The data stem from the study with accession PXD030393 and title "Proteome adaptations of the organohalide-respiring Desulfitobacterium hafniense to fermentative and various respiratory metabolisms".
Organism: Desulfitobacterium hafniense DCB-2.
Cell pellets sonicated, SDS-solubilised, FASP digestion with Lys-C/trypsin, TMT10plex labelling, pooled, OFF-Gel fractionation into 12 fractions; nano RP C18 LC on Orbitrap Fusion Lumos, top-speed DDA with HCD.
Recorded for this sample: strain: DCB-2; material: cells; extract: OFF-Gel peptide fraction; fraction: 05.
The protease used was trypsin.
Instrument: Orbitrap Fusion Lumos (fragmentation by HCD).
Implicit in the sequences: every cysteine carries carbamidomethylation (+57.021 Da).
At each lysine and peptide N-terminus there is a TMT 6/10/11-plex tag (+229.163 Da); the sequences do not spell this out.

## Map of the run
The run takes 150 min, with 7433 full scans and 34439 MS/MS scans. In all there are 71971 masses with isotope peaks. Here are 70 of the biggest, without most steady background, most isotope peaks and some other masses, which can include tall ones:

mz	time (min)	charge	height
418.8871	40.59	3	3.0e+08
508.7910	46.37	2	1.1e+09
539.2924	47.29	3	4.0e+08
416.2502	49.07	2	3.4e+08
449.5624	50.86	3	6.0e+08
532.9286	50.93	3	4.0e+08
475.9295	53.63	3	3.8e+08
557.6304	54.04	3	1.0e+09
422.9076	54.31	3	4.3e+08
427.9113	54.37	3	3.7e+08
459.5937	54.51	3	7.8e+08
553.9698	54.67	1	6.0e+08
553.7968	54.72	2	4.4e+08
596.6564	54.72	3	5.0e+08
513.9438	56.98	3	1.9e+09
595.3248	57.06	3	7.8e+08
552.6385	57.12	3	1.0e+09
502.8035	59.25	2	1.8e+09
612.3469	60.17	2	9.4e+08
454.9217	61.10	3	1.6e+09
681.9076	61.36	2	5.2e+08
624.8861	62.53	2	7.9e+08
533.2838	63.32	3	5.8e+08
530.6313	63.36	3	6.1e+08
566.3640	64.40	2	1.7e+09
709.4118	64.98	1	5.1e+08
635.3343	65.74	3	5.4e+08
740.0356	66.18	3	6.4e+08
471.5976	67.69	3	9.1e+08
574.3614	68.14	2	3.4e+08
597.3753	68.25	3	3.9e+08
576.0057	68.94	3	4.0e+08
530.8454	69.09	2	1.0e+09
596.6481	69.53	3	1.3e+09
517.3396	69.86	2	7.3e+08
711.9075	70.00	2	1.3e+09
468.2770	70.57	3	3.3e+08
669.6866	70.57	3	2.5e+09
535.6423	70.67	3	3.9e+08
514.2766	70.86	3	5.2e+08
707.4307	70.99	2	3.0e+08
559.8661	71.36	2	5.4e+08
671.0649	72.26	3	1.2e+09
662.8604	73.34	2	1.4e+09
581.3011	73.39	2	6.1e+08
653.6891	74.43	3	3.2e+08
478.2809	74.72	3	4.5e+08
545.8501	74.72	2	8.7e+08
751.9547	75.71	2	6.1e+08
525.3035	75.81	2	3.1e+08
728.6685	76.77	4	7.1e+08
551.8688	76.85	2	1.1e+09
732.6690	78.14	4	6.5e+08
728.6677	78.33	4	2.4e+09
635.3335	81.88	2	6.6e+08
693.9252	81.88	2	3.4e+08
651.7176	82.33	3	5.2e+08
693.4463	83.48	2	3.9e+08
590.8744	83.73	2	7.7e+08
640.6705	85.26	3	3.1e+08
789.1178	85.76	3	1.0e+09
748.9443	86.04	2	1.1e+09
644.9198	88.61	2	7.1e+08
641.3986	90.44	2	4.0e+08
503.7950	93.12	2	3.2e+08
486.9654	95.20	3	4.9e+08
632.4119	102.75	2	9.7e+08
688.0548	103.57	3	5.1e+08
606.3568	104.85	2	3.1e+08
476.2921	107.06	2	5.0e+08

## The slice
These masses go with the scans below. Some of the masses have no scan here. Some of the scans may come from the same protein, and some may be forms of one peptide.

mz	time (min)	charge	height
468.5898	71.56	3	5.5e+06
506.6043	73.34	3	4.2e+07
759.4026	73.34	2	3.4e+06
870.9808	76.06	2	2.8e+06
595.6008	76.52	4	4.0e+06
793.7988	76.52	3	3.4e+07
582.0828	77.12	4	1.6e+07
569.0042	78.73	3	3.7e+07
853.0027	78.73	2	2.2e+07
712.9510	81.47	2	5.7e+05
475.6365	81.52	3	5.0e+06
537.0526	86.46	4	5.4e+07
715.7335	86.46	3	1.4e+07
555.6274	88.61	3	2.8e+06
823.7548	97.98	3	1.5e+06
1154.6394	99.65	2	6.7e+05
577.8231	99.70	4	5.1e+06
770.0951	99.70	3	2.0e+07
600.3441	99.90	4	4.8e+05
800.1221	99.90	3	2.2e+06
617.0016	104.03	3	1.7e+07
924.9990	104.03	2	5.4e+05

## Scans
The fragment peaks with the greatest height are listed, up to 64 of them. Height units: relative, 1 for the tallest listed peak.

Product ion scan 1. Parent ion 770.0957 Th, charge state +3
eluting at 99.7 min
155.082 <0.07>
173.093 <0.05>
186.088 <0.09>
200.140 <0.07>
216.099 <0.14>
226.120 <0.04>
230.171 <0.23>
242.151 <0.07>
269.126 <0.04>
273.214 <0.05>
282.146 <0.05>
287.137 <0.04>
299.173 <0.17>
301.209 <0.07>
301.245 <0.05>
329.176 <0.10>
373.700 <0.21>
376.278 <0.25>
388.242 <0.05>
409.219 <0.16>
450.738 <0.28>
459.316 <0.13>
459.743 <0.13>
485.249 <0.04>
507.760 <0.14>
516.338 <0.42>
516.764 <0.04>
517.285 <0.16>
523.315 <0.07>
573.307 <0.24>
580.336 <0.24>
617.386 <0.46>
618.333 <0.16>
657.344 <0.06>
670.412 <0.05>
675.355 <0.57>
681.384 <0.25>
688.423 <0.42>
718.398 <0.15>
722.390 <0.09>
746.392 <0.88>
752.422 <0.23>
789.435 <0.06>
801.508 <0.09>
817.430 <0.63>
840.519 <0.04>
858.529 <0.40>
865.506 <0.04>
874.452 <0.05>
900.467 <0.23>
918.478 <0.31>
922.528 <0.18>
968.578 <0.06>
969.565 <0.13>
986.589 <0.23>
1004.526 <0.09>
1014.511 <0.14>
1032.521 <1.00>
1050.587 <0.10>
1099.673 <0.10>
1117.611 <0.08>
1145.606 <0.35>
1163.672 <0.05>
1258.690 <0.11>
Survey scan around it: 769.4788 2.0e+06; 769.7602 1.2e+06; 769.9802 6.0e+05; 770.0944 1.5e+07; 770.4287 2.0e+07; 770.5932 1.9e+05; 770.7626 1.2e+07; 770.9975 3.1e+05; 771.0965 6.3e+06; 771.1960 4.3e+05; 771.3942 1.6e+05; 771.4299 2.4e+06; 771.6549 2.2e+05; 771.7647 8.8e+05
Peaks accounted for: b_9 (1032.521) | b_6 (746.392) | b_7 (817.430) | b_5 (675.355) | y_4-CH4SO (617.386) | y_5-CH4SO (688.423) | y_3-CH4SO (516.338) | y_7-CH4SO (858.529) | b_10 (1145.606) | b_8 (918.478) | y_4 (681.384) | y_1 (376.278) | y_3 (580.336) | tag ion (230.171) | b_8-H2O (900.467) | y_5 (752.422) | y_8-CH4SO (986.589) | y_7 (922.528) | int. IQG (299.173) | b_3 (517.285) | b_4 (618.333) | a_6 (718.398) | b_9-H2O (1014.511) | int. TN (216.099) | y_2-CH4SO (459.316) | b_11 (1258.690) | y_9-CH4SO (1099.673) | y_8 (1050.587) | y_6-CH4SO (801.508) | a_9 (1004.526) | int. QG (186.088) | a_10 (1117.611) | int. IQ (242.151) | b_1 (301.209) | y_2 (523.315) | int. AT-H2O (155.082) | a_7 (789.435) | b_5-H2O (657.344) | a_1 (273.214) | int. AT (173.093) | b_2 (388.242) | y_9 (1163.672) | y_6 (865.506) | int. ATN (287.137) | int. ATN-H2O (269.126)
Ranked matches:
- ASETGAATNIIQGLATGM(+15.99)K [0.99]

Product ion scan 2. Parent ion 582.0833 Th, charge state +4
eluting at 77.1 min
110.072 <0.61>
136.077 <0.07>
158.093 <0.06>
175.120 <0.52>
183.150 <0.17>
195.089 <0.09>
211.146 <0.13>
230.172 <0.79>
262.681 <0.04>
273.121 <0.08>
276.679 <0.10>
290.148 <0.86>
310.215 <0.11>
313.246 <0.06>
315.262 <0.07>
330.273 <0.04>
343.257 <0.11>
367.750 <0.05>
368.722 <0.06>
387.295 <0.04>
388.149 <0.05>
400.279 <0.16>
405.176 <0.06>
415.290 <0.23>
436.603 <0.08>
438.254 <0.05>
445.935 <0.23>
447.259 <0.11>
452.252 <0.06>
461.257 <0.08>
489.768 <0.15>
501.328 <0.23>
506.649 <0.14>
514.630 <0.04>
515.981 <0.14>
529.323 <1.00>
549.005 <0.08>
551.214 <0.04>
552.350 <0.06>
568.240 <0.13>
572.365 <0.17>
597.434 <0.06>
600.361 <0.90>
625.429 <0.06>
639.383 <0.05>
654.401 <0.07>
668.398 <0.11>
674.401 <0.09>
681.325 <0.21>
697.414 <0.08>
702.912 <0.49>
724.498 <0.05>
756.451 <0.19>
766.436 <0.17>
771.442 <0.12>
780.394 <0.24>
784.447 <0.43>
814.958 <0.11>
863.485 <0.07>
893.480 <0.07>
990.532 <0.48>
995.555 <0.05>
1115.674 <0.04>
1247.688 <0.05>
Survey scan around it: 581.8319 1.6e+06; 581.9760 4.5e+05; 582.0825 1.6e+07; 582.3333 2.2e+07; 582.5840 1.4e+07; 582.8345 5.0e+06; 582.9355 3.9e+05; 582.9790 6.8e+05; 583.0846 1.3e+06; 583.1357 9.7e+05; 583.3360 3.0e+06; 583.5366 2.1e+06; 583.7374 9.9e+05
Peaks accounted for: b_3 (529.323) | b_4 (600.361) | y_2 (290.148) | tag ion (230.172) | H immonium (110.072) | y_1 (175.120) | y_10++ (702.912) | y_8 (990.532) | b_6 (784.447) | y_6 (780.394) | int. GK (415.290) | b_9+++ (445.935) | a_3 (501.328) | y_5 (681.325) | a_6 (756.451) | a_4 (572.365) | int. PI-CO (183.150) | b_6-H2O (766.436) | b_2 (400.279) | b_8++ (489.768) | b_11+++ (515.981) | int. PI (211.146) | y_4 (568.240) | y_11++ (771.442) | b_1 (343.257) | int. PIV (310.215) | y_12++ (814.958) | b_9++ (668.398) | y_9++ (674.401) | int. HG (195.089) | y_2-NH3 (273.121) | b_7++ (461.257) | b_5 (697.414) | b_12+++ (549.005) | Y immonium (136.077) | y_7 (893.480) | y_13++ (863.485) | a_1 (315.262) | int. GKPI (625.429) | y_1-NH3 (158.093) | y_3 (405.176) | b_7-H2O++ (452.252) | int. HGK (552.350) | int. SHGK (639.383) | y_3-NH3 (388.149) | y_11+++ (514.630) | y_4-NH3 (551.214) | int. GK-CO (387.295)
Ranked matches:
- LGEAPSHGKPIVLYDDR [0.99]

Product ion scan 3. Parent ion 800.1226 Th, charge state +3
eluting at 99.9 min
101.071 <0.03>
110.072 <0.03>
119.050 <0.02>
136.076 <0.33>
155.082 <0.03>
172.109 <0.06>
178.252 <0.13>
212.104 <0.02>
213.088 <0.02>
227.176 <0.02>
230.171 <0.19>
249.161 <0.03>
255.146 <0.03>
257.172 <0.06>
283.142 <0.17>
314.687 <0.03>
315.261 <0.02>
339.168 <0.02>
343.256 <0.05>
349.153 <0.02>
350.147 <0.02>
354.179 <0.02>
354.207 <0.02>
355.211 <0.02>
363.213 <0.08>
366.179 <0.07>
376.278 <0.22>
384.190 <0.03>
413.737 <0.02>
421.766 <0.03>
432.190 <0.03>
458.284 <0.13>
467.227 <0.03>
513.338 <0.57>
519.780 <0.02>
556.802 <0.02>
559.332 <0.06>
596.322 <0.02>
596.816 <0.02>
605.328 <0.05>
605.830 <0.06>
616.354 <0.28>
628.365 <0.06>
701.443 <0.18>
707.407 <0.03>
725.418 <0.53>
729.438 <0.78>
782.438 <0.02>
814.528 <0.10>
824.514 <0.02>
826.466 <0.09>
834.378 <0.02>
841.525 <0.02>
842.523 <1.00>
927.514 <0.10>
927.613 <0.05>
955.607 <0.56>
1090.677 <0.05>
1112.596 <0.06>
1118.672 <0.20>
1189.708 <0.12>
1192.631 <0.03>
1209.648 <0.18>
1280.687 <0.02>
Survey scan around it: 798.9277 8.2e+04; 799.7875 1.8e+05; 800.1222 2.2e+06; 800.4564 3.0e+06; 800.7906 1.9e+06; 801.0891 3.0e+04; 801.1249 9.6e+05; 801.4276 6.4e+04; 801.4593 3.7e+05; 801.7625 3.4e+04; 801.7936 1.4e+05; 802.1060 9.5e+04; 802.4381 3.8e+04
Peaks accounted for: b_6 (842.523) | b_5 (729.438) | y_2 (513.338) | b_7 (955.607) | y_4 (725.418) | Y immonium (136.076) | b_4 (616.354) | y_1 (376.278) | b_8 (1118.672) | tag ion (230.171) | a_5 (701.443) | y_9 (1209.648) | int. PGQ (283.142) | b_2 (458.284) | b_9 (1189.708) | a_6 (814.528) | y_6 (927.514) | y_5 (826.466) | y_4++ (363.213) | y_2++ (257.172) | b_3 (559.332) | y_3 (628.365) | y_9++ M+1 (605.830) | y_8 (1112.596) | y_9++ (605.328) | a_8 (1090.677) | a_7 (927.613) | b_1 (343.256) | int. PGQT (384.190) | int. PG (155.082) | H immonium (110.072) | y_4-H2O (707.407) | Q immonium (101.071) | y_9-NH3 (1192.631) | y_3++ (314.687) | y_10 (1280.687) | y_8++ (556.802) | y_5++ (413.737) | int. APGQ (354.179) | int. PD (213.088) | y_9-NH3++ (596.816) | a_1 (315.261) | int. PDH (350.147) | int. LL (227.176) | b_6-H2O (824.514) | y_7-NH3++ (519.780) | y_9-H2O++ (596.322) | y_4-H2O++ (354.207)
Ranked matches:
- LDTGLLLYAPGQTTPDHK [0.99]

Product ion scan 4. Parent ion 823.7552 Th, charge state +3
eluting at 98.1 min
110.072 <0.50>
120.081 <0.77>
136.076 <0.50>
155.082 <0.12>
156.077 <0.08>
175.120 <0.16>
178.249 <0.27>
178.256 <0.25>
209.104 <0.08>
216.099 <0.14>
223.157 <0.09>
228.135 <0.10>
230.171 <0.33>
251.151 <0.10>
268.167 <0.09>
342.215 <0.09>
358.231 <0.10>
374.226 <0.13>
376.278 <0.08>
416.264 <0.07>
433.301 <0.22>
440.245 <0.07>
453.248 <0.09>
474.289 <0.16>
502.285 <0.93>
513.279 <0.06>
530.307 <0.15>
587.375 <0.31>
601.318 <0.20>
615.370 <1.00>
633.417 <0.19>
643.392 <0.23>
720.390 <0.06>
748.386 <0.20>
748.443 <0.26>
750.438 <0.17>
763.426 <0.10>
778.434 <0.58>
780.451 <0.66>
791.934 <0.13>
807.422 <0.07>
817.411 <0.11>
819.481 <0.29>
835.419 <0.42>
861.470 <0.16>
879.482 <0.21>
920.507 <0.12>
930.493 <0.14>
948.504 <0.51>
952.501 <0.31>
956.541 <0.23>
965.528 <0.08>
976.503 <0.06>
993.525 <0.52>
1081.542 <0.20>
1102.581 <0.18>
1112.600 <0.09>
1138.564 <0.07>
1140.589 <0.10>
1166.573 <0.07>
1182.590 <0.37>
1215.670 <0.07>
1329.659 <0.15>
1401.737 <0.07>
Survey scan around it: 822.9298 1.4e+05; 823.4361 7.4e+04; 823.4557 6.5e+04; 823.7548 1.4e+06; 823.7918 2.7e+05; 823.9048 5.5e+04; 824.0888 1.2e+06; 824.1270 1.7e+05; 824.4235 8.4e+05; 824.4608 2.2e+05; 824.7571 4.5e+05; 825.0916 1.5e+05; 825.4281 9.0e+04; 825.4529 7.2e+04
Peaks accounted for: b_4 (615.370) | b_3 (502.285) | F immonium (120.081) | y_6 (780.451) | b_5 (778.434) | b_7 (993.525) | Y immonium (136.076) | H immonium (110.072) | y_10 (1182.590) | tag ion (230.171) | y_8 (952.501) | a_4 (587.375) | y_5 (643.392) | b_6 (879.482) | y_9 (1081.542) | a_5 (750.438) | y_1 (175.120) | b_6-H2O (861.470) | a_3 (474.289) | y_4 (530.307) | y_11 (1329.659) | int. SQ (216.099) | b_2 (374.226) | int. HL (251.151) | y_6-NH3 (763.426) | int. LN (228.135) | b_8 (1140.589) | a_8 (1112.600) | int. HL-CO (223.157) | a_7 (965.528) | y_3 (416.264) | y_4-NH3 (513.279) | b_7-NH3 (976.503)
Ranked matches:
- GSQLYTNFFTEGDHLNLQR [0.99]

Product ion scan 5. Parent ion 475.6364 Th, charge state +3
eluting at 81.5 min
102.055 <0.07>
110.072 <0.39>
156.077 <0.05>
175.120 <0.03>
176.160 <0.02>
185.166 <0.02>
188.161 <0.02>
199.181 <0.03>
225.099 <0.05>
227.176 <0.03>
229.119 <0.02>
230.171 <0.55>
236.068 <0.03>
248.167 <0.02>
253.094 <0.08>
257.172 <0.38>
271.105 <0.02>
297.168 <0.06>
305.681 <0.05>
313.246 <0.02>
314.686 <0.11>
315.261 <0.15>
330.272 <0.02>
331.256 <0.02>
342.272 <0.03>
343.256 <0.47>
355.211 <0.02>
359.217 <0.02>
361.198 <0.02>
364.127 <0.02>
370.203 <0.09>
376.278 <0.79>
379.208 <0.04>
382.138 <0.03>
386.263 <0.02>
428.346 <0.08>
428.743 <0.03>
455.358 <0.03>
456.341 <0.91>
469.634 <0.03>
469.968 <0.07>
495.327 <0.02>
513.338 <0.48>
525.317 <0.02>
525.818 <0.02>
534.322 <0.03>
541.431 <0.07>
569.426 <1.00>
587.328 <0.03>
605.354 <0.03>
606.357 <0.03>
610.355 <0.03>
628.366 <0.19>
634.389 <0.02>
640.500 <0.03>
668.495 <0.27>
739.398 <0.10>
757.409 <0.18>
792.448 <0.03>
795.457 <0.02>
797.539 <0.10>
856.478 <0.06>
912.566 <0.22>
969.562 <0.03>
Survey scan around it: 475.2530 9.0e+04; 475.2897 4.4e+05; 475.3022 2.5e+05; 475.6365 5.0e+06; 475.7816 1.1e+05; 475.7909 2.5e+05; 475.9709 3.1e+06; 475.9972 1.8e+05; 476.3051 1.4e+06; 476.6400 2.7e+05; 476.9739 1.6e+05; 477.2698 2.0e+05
Peaks accounted for: b_3 (569.426) | b_2 (456.341) | y_1 (376.278) | tag ion (230.171) | y_2 (513.338) | b_1 (343.256) | H immonium (110.072) | y_2++ (257.172) | b_4 (668.495) | b_6 (912.566) | y_3 (628.366) | y_4 (757.409) | a_1 (315.261) | y_3++ (314.686) | y_4-H2O (739.398) | b_5 (797.539) | y_4-H2O++ (370.203) | int. DH (253.094) | a_2 (428.346) | a_3 (541.431) | E immonium (102.055) | y_5 (856.478) | y_3-H2O++ (305.681) | int. DH-CO (225.099) | y_4++ (379.208) | int. IL (227.176) | int. IL-CO (199.181) | prec-H2O+++ (469.634) | a_4 (640.500) | int. EDH (382.138) | y_5++ (428.743) | y_3-H2O (610.355) | y_6 (969.562) | b_7++ M+1 (525.818) | int. EDH-H2O (364.127) | y_2-H2O (495.327) | b_7++ (525.317) | int. VE (229.119)
Ranked matches:
- IILVEDHK [0.99]

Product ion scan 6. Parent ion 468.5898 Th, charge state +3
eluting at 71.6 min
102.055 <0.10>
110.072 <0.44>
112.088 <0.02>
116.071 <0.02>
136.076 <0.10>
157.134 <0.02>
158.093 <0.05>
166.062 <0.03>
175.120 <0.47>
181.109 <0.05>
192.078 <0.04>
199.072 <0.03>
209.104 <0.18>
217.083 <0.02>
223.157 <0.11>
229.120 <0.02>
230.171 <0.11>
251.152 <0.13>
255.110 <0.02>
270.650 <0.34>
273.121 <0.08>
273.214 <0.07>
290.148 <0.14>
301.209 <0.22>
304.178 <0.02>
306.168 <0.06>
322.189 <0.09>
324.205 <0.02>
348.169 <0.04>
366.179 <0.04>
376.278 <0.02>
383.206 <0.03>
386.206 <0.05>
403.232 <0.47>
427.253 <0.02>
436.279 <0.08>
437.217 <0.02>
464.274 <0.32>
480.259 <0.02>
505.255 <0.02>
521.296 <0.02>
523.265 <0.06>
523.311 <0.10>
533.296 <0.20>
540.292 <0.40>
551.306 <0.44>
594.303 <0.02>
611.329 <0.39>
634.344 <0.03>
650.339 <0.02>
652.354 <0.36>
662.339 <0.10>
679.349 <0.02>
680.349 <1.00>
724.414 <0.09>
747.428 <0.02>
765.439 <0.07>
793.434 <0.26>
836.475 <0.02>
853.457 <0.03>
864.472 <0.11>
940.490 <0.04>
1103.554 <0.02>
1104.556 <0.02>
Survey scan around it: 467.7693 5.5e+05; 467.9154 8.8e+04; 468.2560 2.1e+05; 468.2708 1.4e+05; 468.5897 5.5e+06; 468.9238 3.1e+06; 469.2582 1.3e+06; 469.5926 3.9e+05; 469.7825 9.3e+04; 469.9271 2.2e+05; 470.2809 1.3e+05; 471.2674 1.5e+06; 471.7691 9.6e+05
Peaks accounted for: b_4 (680.349) | y_3 (403.232) | y_1 (175.120) | b_3 (551.306) | H immonium (110.072) | y_4 (540.292) | y_5 (611.329) | a_4 (652.354) | y_4++ (270.650) | b_2 (464.274) | b_5 (793.434) | b_1 (301.209) | b_3-H2O (533.296) | int. AH (209.104) | y_2 (290.148) | int. HL (251.152) | tag ion (230.171) | b_6 (864.472) | int. HL-CO (223.157) | E immonium (102.055) | a_3 (523.311) | Y immonium (136.076) | b_4-H2O (662.339) | y_6 (724.414) | int. LAH (322.189) | y_2-NH3 (273.121) | a_2 (436.279) | a_1 (273.214) | a_5 (765.439) | y_4-NH3 (523.265) | y_5++ (306.168) | int. AH-CO (181.109) | y_1-NH3 (158.093) | y_3-NH3 (386.206) | y_8 (940.490) | int. HLD (366.179) | int. SE-H2O (199.072) | y_7 (853.457) | int. LD (229.120) | int. AHLD (437.217) | y_5-NH3 (594.303) | int. SE (217.083) | a_6 (836.475) | R-NH3 immonium (112.088) | y_9 M+1 (1104.556) | y_9 (1103.554)
Ranked matches:
- AYSELAHLDR [0.99]

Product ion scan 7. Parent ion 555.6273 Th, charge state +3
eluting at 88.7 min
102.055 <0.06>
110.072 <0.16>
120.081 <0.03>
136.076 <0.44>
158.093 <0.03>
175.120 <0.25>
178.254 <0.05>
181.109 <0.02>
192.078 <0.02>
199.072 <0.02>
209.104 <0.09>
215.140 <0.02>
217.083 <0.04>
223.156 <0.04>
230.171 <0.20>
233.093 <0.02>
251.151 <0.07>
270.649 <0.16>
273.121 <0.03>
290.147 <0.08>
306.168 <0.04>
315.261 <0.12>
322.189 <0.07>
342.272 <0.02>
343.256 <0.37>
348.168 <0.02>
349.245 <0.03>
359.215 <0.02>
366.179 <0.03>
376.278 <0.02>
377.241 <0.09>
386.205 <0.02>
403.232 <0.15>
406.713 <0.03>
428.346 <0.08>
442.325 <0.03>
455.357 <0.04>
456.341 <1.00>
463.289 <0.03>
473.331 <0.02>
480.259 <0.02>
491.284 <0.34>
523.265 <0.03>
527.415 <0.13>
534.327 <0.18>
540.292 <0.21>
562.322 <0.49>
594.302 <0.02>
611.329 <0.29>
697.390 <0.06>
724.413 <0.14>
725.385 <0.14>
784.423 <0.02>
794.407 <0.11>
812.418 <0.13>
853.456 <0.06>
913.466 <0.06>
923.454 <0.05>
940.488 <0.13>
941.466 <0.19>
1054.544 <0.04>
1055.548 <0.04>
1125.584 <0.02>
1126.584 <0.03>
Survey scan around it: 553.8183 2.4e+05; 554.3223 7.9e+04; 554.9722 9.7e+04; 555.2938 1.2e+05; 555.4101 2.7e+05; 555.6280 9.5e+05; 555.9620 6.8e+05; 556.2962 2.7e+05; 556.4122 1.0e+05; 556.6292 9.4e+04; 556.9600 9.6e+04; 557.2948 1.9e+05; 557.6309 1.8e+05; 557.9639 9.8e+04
Compared with scan 6, the neutral mass is about 261.11 Da heavier. Shared peaks include that scan's y_3, y_4, y_4++, y_5, y_5++, y_6, y_7 and y_8. Moved by the same mass: that scan's b_1 to 562.322 (b_3 here), b_2 to 725.385 (b_4 here), b_3 to 812.418 (b_5 here), b_4 to 941.466 (b_6 here), b_5 to 1054.544 (b_7 here).
Peaks accounted for: b_3 (562.322) | Y immonium (136.076) | b_2 (491.284) | y_5 (611.329) | y_1 (175.120) | y_4 (540.292) | tag ion (230.171) | b_6 (941.466) | a_3 (534.327) | H immonium (110.072) | y_4++ (270.649) | y_3 (403.232) | b_4 (725.385) | y_6 (724.413) | y_8 (940.488) | b_5 (812.418) | b_5-H2O (794.407) | b_1 (377.241) | int. AH (209.104) | y_2 (290.147) | int. LAH (322.189) | int. HL (251.151) | y_7 (853.456) | a_6 (913.466) | E immonium (102.055) | a_4 (697.390) | b_6-H2O (923.454) | b_7 M+1 (1055.548) | int. HL-CO (223.156) | y_5++ (306.168) | b_7 (1054.544) | int. SE (217.083) | a_2 (463.289) | y_4-NH3 (523.265) | int. HLD (366.179) | y_2-NH3 (273.121) | a_1 (349.245) | y_1-NH3 (158.093) | F immonium (120.081) | int. AH-CO (181.109) | y_3-NH3 (386.205) | int. SE-H2O (199.072) | a_5 (784.423) | b_8 (1125.584) | y_5-NH3 (594.302)
Ranked matches:
- FNAYSELAHLDR [0.99]

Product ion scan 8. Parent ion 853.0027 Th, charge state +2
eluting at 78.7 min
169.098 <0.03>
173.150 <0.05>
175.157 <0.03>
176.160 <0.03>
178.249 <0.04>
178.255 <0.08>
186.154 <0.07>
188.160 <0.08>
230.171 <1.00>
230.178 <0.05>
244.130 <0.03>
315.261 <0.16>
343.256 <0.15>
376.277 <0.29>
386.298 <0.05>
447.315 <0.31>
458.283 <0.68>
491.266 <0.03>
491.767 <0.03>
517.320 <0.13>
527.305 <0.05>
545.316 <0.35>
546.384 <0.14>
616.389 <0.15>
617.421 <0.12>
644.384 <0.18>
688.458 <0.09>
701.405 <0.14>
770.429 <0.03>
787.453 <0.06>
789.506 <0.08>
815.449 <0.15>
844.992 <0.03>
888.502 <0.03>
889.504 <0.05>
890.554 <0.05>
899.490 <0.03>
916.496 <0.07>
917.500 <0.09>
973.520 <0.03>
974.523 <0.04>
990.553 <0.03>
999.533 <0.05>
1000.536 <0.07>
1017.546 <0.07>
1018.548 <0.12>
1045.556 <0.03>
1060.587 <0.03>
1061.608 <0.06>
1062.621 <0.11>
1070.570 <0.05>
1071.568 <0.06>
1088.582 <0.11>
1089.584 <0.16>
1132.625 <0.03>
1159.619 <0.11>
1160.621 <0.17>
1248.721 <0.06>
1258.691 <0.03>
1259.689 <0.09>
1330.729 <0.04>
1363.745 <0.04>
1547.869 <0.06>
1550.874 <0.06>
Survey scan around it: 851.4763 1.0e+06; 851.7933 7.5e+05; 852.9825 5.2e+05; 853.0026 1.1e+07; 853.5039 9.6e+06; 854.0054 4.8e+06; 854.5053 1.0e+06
Peaks accounted for: tag ion (230.171) | b_2 (458.283) | b_3 (545.316) | y_2 (447.315) | y_1 (376.277) | b_4 (644.384) | a_1 (315.261) | b_1 (343.256) | a_4 (616.389) | b_6 (815.449) | b_5 (701.405) | y_3 (546.384) | a_3 (517.320) | y_4 (617.421) | b_9 (1088.582) | b_10 (1159.619) | y_5 (688.458) | y_6 (789.506) | b_8 (1017.546) | b_7 (916.496) | a_6 (787.453) | b_9-H2O M+1 (1071.568) | b_3-H2O (527.305) | y_7 (890.554) | b_9-H2O (1070.570) | b_8-H2O (999.533) | a_9 (1060.587) | a_7 (888.502) | b_11 (1258.691) | int. SVG (244.130)
Ranked matches:
- LDSVGNTTAAVAK [0.99]

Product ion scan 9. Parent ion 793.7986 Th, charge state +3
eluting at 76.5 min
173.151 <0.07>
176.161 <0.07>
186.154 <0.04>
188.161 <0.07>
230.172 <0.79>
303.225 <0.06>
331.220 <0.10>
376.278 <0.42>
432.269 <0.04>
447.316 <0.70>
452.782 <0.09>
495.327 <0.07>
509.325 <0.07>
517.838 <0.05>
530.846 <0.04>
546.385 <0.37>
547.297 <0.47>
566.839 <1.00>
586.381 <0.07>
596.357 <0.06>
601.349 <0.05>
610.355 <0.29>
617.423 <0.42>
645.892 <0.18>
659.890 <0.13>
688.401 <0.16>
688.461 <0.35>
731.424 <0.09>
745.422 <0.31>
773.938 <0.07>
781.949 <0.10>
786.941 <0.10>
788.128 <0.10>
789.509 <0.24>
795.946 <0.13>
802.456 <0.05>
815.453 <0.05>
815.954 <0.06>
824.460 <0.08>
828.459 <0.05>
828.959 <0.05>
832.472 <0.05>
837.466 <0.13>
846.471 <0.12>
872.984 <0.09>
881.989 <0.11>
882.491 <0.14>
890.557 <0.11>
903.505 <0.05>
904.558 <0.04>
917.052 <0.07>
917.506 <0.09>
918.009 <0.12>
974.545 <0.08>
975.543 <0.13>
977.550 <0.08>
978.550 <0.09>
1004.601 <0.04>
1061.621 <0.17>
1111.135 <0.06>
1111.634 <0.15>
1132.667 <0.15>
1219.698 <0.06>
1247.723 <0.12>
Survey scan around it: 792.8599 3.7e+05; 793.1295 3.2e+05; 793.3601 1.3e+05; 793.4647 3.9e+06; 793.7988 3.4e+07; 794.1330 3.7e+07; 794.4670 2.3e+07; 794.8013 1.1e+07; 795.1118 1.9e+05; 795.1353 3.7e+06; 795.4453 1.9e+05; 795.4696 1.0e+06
Compared with scan 8, the neutral mass is about 674.38 Da heavier. Shared peaks include that scan's y_1, y_2, y_3, y_4, y_5, y_6 and y_7. Moved by the same mass: that scan's b_2 to 1132.667 (b_6 here), b_3 to 1219.698 (b_7 here).
Peaks accounted for: b_6++ (566.839) | tag ion (230.172) | y_2 (447.316) | b_3 (547.297) | y_1 (376.278) | y_4 (617.423) | y_3 (546.385) | y_5 (688.461) | b_10++ (745.422) | b_7++ (610.355) | y_6 (789.509) | y_9 (1061.621) | b_9++ (688.401) | b_6 (1132.667) | b_13++ M+1 (882.491) | b_8++ (659.890) | b_12-H2O++ (837.466) | b_11++ (795.946) | b_12++ (846.471) | b_14++ M+1 (918.009) | y_11 (1247.723) | b_13++ (881.989) | y_7 (890.557) | b_11-H2O++ (786.941) | b_1 (331.220) | prec-NH3+++ (788.128) | b_14++ (917.506) | b_13-H2O++ (872.984) | b_4++ (452.782) | b_5++ (509.325) | int. DKL (586.381) | y_14++ (917.052) | a_1 (303.225) | b_7 (1219.698) | b_7-H2O++ (601.349) | b_2 (432.269) | y_8 (1004.601) | b_4 (904.558)
Ranked matches:
- TTDKLDSVGNTTAAVAK [0.99]

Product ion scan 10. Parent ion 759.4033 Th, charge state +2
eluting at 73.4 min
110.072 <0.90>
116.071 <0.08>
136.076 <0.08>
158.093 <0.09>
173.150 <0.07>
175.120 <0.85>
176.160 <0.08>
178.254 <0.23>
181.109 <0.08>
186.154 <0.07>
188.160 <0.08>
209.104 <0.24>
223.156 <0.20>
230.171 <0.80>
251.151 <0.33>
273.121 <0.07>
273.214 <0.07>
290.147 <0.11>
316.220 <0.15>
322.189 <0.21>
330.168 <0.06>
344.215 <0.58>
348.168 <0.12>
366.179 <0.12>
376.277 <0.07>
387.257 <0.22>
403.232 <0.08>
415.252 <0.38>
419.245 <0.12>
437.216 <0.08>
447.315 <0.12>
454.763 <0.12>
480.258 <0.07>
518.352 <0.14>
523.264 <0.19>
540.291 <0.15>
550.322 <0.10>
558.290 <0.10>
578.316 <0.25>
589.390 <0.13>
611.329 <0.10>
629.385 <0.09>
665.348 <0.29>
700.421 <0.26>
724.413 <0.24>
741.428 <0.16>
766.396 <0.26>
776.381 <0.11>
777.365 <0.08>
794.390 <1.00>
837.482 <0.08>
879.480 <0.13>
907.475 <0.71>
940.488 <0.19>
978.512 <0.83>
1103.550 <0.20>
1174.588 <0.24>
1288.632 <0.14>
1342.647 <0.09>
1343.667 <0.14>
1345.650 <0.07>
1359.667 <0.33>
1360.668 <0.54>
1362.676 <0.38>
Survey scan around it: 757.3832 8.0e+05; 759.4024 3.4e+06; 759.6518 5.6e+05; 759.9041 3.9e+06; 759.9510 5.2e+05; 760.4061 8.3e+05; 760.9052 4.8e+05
Relative to scan 6, this peptide measures about 114.04 Da heavier. The peaks in common include that scan's y_1, y_2, y_3, y_4, y_5, y_6, y_8 and y_9. Shifted by that mass: scan 6's b_1 to 415.252 (b_2 here), b_2 to 578.316 (b_3 here), b_3 to 665.348 (b_4 here), b_4 to 794.390 (b_5 here), b_5 to 907.475 (b_6 here).
Peaks accounted for: b_5 (794.390) | H immonium (110.072) | y_1 (175.120) | b_7 (978.512) | tag ion (230.171) | b_6 (907.475) | b_1 (344.215) | b_2 (415.252) | int. HL (251.151) | b_4 (665.348) | a_5 (766.396) | b_3 (578.316) | int. AH (209.104) | y_6 (724.413) | y_10 (1174.588) | a_2 (387.257) | int. LAH (322.189) | int. HL-CO (223.156) | y_9 (1103.550) | y_8 (940.488) | y_4-NH3 (523.264) | y_4 (540.291) | a_1 (316.220) | a_6 (879.480) | int. HLD (366.179) | b_5-H2O (776.381) | y_2 (290.147) | y_5 (611.329) | a_3 (550.322) | b_8++ (558.290) | y_1-NH3 (158.093) | Y immonium (136.076) | y_3 (403.232) | int. AHLD (437.216) | b_5-NH3 (777.365) | int. AH-CO (181.109) | y_2-NH3 (273.121) | int. SEL (330.168)
Ranked matches:
- NAYSELAHLDR [0.99]

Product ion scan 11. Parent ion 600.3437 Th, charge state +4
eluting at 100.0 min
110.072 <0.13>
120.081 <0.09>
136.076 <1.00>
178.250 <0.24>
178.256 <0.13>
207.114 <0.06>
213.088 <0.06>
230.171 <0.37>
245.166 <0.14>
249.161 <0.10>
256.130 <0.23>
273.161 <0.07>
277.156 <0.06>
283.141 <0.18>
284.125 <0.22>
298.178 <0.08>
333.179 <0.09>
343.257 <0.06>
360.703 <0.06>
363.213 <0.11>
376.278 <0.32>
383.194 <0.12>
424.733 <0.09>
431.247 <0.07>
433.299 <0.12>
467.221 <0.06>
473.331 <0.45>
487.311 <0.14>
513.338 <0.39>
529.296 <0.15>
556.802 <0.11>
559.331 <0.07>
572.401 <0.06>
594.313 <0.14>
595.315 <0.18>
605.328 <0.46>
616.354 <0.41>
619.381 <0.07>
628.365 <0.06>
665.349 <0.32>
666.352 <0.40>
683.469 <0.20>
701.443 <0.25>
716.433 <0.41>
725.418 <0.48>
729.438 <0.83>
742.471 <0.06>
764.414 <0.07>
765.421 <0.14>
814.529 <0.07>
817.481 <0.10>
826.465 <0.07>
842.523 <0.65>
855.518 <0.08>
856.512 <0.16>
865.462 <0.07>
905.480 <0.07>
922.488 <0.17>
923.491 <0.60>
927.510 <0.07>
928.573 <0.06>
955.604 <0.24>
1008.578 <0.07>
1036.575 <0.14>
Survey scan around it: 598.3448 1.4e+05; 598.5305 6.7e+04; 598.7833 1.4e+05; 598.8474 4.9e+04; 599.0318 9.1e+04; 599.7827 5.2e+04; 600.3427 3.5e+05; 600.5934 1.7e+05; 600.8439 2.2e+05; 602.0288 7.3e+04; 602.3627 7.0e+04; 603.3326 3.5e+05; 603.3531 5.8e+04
The same neutral mass as scan 3, at another charge and at about the same time. The peaks in common include scan 3's y_2, y_3, y_4, y_4++, y_5, y_6, y_8++ and y_9++.
Peaks accounted for: Y immonium (136.076) | b_5 (729.438) | b_6 (842.523) | y_4 (725.418) | y_9++ (605.328) | b_4 (616.354) | y_2 (513.338) | tag ion (230.171) | y_1 (376.278) | a_5 (701.443) | b_7 (955.604) | int. PGQ (283.141) | H immonium (110.072) | y_8++ (556.802) | y_4++ (363.213) | int. LY-CO (249.161) | a_6 (814.529) | y_5 (826.465) | b_3 (559.331) | y_6 (927.510) | int. LY (277.156) | y_3 (628.365) | b_1 (343.257) | int. PD (213.088)
Ranked matches:
- LDTGLLLYAPGQTTPDHK [0.99]

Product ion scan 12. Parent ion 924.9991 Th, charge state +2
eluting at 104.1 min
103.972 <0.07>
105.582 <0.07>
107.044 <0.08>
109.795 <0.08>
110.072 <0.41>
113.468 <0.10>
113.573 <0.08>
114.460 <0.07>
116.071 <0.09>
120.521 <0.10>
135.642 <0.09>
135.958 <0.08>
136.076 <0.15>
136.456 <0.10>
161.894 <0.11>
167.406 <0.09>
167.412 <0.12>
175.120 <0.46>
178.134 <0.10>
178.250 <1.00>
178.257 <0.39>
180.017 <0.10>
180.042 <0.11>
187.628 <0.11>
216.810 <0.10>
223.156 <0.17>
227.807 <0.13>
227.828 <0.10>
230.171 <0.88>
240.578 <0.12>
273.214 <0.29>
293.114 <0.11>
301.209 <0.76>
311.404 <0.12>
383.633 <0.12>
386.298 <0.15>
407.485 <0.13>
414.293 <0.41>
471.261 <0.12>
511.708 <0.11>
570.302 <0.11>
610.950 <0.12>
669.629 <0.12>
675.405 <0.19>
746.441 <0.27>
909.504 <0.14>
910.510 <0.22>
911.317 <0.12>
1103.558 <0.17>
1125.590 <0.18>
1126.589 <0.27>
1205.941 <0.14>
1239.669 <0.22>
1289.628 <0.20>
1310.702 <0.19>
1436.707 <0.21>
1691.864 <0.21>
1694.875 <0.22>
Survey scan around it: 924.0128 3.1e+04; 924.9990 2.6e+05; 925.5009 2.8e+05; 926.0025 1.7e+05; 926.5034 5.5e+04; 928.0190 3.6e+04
Compared with scan 7, this peptide measures about 184.12 Da heavier. Shared peaks include scan 7's y_1. Moved by the same mass: scan 7's b_2 to 675.405 (b_4 here), b_3 to 746.441 (b_5 here), b_4 to 909.504 (b_6 here), b_6 to 1125.590 (b_8 here).
Peaks accounted for: tag ion (230.171) | b_1 (301.209) | y_1 (175.120) | b_2 (414.293) | H immonium (110.072) | a_1 (273.214) | b_5 (746.441) | b_4 (675.405) | b_8 (1125.590) | y_9 (1103.558) | Y immonium (136.076) | a_2 (386.298) | b_6 (909.504)
Ranked matches:
- ALFNAYSELAHLDR [0.99]

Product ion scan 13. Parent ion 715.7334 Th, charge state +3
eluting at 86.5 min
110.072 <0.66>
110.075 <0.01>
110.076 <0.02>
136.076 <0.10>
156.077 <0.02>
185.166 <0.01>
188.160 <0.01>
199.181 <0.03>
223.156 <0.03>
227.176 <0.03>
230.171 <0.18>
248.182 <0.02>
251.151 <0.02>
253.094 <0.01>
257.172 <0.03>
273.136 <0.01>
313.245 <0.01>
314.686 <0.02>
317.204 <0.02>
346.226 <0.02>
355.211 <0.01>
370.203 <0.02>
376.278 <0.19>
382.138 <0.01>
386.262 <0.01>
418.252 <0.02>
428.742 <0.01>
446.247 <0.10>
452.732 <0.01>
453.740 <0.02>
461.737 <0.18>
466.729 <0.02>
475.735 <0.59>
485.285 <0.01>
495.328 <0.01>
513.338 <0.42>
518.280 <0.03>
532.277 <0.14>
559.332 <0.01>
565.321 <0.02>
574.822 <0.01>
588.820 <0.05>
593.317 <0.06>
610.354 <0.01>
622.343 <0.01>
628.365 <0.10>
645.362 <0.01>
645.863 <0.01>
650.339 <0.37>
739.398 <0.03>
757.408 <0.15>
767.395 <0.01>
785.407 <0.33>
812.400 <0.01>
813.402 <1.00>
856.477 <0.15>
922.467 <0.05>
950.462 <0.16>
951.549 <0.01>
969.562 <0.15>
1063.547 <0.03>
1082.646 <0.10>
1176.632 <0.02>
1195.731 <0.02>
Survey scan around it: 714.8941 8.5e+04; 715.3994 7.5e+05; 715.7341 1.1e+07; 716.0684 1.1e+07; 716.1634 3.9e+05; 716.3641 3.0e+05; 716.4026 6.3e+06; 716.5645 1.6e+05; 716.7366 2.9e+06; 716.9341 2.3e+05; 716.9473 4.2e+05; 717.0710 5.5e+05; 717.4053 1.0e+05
Against scan 5, the neutral mass is about 720.29 Da heavier. Recurring here: scan 5's y_2, y_2++, y_3, y_3++, y_4, y_5, y_5++ and y_6. Moved by the same mass: that scan's b_1 to 1063.547 (b_7 here), b_2 to 1176.632 (b_8 here).
Peaks accounted for: b_5 (813.402) | H immonium (110.072) | b_6++ (475.735) | y_2 (513.338) | b_4 (650.339) | a_5 (785.407) | y_1 (376.278) | tag ion (230.171) | b_6 (950.462) | y_5 (856.477) | y_6 (969.562) | y_4 (757.408) | b_7++ (532.277) | y_7 (1082.646) | b_2 (446.247) | Y immonium (136.076) | y_3 (628.365) | b_3 (593.317) | b_8++ (588.820) | a_6 (922.467) | int. II-CO (199.181) | int. II (227.176) | y_2++ (257.172) | y_4-H2O (739.398) | int. HI-CO (223.156) | b_7 (1063.547) | y_4-H2O++ (370.203) | y_8 (1195.731) | b_1 (317.204) | y_3++ (314.686) | int. HI (251.151) | a_3 (565.321) | a_2 (418.252) | b_6-H2O++ (466.729) | b_8 (1176.632) | a_4 (622.343) | y_5++ (428.742) | y_6++ (485.285) | int. EDH (382.138) | int. DH (253.094) | y_6-H2O (951.549) | b_9++ M+1 (645.863) | b_9++ (645.362) | y_3-H2O (610.354) | y_2-H2O (495.328)
Ranked matches:
- SEFGYHIILVEDHK [0.99]

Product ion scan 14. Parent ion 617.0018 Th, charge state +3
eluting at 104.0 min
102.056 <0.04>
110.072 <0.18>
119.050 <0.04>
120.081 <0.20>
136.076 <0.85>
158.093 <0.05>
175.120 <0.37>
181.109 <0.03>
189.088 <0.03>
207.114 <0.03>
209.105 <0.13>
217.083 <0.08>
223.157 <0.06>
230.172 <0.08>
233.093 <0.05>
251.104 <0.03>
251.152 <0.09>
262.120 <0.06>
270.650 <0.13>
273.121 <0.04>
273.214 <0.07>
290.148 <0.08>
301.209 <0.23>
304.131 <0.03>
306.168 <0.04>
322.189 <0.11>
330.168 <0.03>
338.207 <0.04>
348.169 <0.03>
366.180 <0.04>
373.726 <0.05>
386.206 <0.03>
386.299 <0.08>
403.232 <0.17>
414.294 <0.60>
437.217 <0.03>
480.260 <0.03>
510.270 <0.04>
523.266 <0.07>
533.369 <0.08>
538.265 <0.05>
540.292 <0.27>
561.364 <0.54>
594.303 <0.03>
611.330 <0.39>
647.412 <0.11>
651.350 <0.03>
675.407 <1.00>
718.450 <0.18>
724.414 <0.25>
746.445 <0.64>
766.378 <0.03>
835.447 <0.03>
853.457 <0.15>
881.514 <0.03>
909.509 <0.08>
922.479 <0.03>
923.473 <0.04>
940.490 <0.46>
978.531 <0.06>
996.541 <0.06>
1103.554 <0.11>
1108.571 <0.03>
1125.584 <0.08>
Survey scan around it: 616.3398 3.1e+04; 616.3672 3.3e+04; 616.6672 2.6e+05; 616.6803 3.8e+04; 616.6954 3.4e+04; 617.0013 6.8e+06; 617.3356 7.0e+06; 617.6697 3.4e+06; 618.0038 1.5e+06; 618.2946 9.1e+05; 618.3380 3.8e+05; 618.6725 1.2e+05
Same neutral mass as scan 12, at another charge and at about the same time. Recurring here: scan 12's b_1, b_2, b_4, b_5, b_6, b_8, y_1 and y_9.
Peaks accounted for: b_4 (675.407) | Y immonium (136.076) | b_5 (746.445) | b_2 (414.294) | b_3 (561.364) | y_8 (940.490) | y_5 (611.330) | y_1 (175.120) | y_4 (540.292) | y_6 (724.414) | b_1 (301.209) | F immonium (120.081) | H immonium (110.072) | a_5 (718.450) | y_3 (403.232) | y_7 (853.457) | int. AH (209.105) | y_4++ (270.650) | int. LAH (322.189) | a_4 (647.412) | y_9 (1103.554) | int. HL (251.152) | tag ion (230.172) | b_6 (909.509) | y_2 (290.148) | a_2 (386.299) | b_8 (1125.584) | int. SE (217.083) | a_3 (533.369) | y_4-NH3 (523.266) | a_1 (273.214) | int. FN (262.120) | int. HL-CO (223.157) | b_7-H2O (978.531) | b_7 (996.541) | y_1-NH3 (158.093) | int. YS-H2O (233.093) | int. HLD (366.180) | y_5++ (306.168) | y_2-NH3 (273.121) | E immonium (102.056) | y_8-H2O (922.479) | a_6 (881.514) | y_7-H2O (835.447) | int. SE-CO (189.088) | int. SEL (330.168) | int. AH-CO (181.109) | int. YS (251.104) | int. AHLD (437.217) | y_5-NH3 (594.303) | y_3-NH3 (386.206)
Ranked matches:
- ALFNAYSELAHLDR [0.99]

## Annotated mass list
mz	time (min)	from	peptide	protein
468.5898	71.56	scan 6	AYSELAHLDR	hppA
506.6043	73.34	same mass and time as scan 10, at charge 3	NAYSELAHLDR	hppA
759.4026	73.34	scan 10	NAYSELAHLDR	hppA
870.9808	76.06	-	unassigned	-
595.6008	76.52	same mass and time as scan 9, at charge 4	TTDKLDSVGNTTAAVAK	hppA
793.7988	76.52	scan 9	TTDKLDSVGNTTAAVAK	hppA
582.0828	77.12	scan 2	LGEAPSHGKPIVLYDDR	Sporulation initiation inhibitor protein Soj (B8G0L0)
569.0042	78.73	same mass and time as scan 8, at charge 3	LDSVGNTTAAVAK	hppA
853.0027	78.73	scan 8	LDSVGNTTAAVAK	hppA
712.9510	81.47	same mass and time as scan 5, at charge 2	IILVEDHK	peptidylprolyl isomerase (B8FZB8)
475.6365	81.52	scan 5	IILVEDHK	peptidylprolyl isomerase (B8FZB8)
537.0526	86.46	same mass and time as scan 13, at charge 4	SEFGYHIILVEDHK	peptidylprolyl isomerase (B8FZB8)
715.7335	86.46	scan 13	SEFGYHIILVEDHK	peptidylprolyl isomerase (B8FZB8)
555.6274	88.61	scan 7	FNAYSELAHLDR	hppA
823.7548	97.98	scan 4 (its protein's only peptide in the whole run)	GSQLYTNFFTEGDHLNLQR	site-specific DNA-methyltransferase (adenine-specific) (B8FV52) (rests on one peptide)
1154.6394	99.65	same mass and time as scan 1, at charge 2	ASETGAATNIIQGLATGM(+15.99)K	hppA
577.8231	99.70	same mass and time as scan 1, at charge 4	ASETGAATNIIQGLATGM(+15.99)K	hppA
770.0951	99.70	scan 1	ASETGAATNIIQGLATGM(+15.99)K	hppA
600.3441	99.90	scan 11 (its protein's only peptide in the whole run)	LDTGLLLYAPGQTTPDHK	Cupin 2 conserved barrel domain protein (B8FPD2) (rests on one peptide)
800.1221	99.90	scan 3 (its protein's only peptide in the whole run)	LDTGLLLYAPGQTTPDHK	Cupin 2 conserved barrel domain protein (B8FPD2) (rests on one peptide)
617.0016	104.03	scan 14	ALFNAYSELAHLDR	hppA
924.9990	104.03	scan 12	ALFNAYSELAHLDR	hppA

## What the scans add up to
- Scans 1, 6, 7, 8, 9, 10, 12 and 14: 7 peptides of Putative K(+)-stimulated pyrophosphate-energized sodium pump (hppA, B8FXV7). These scans cover residues 360-378, 446-462 and 475-488 of its 671 residues.
- Scans 5 and 13: 2 peptides of peptidylprolyl isomerase (Dhaf_0132, B8FZB8). These scans cover residues 250-263 of its 315 residues.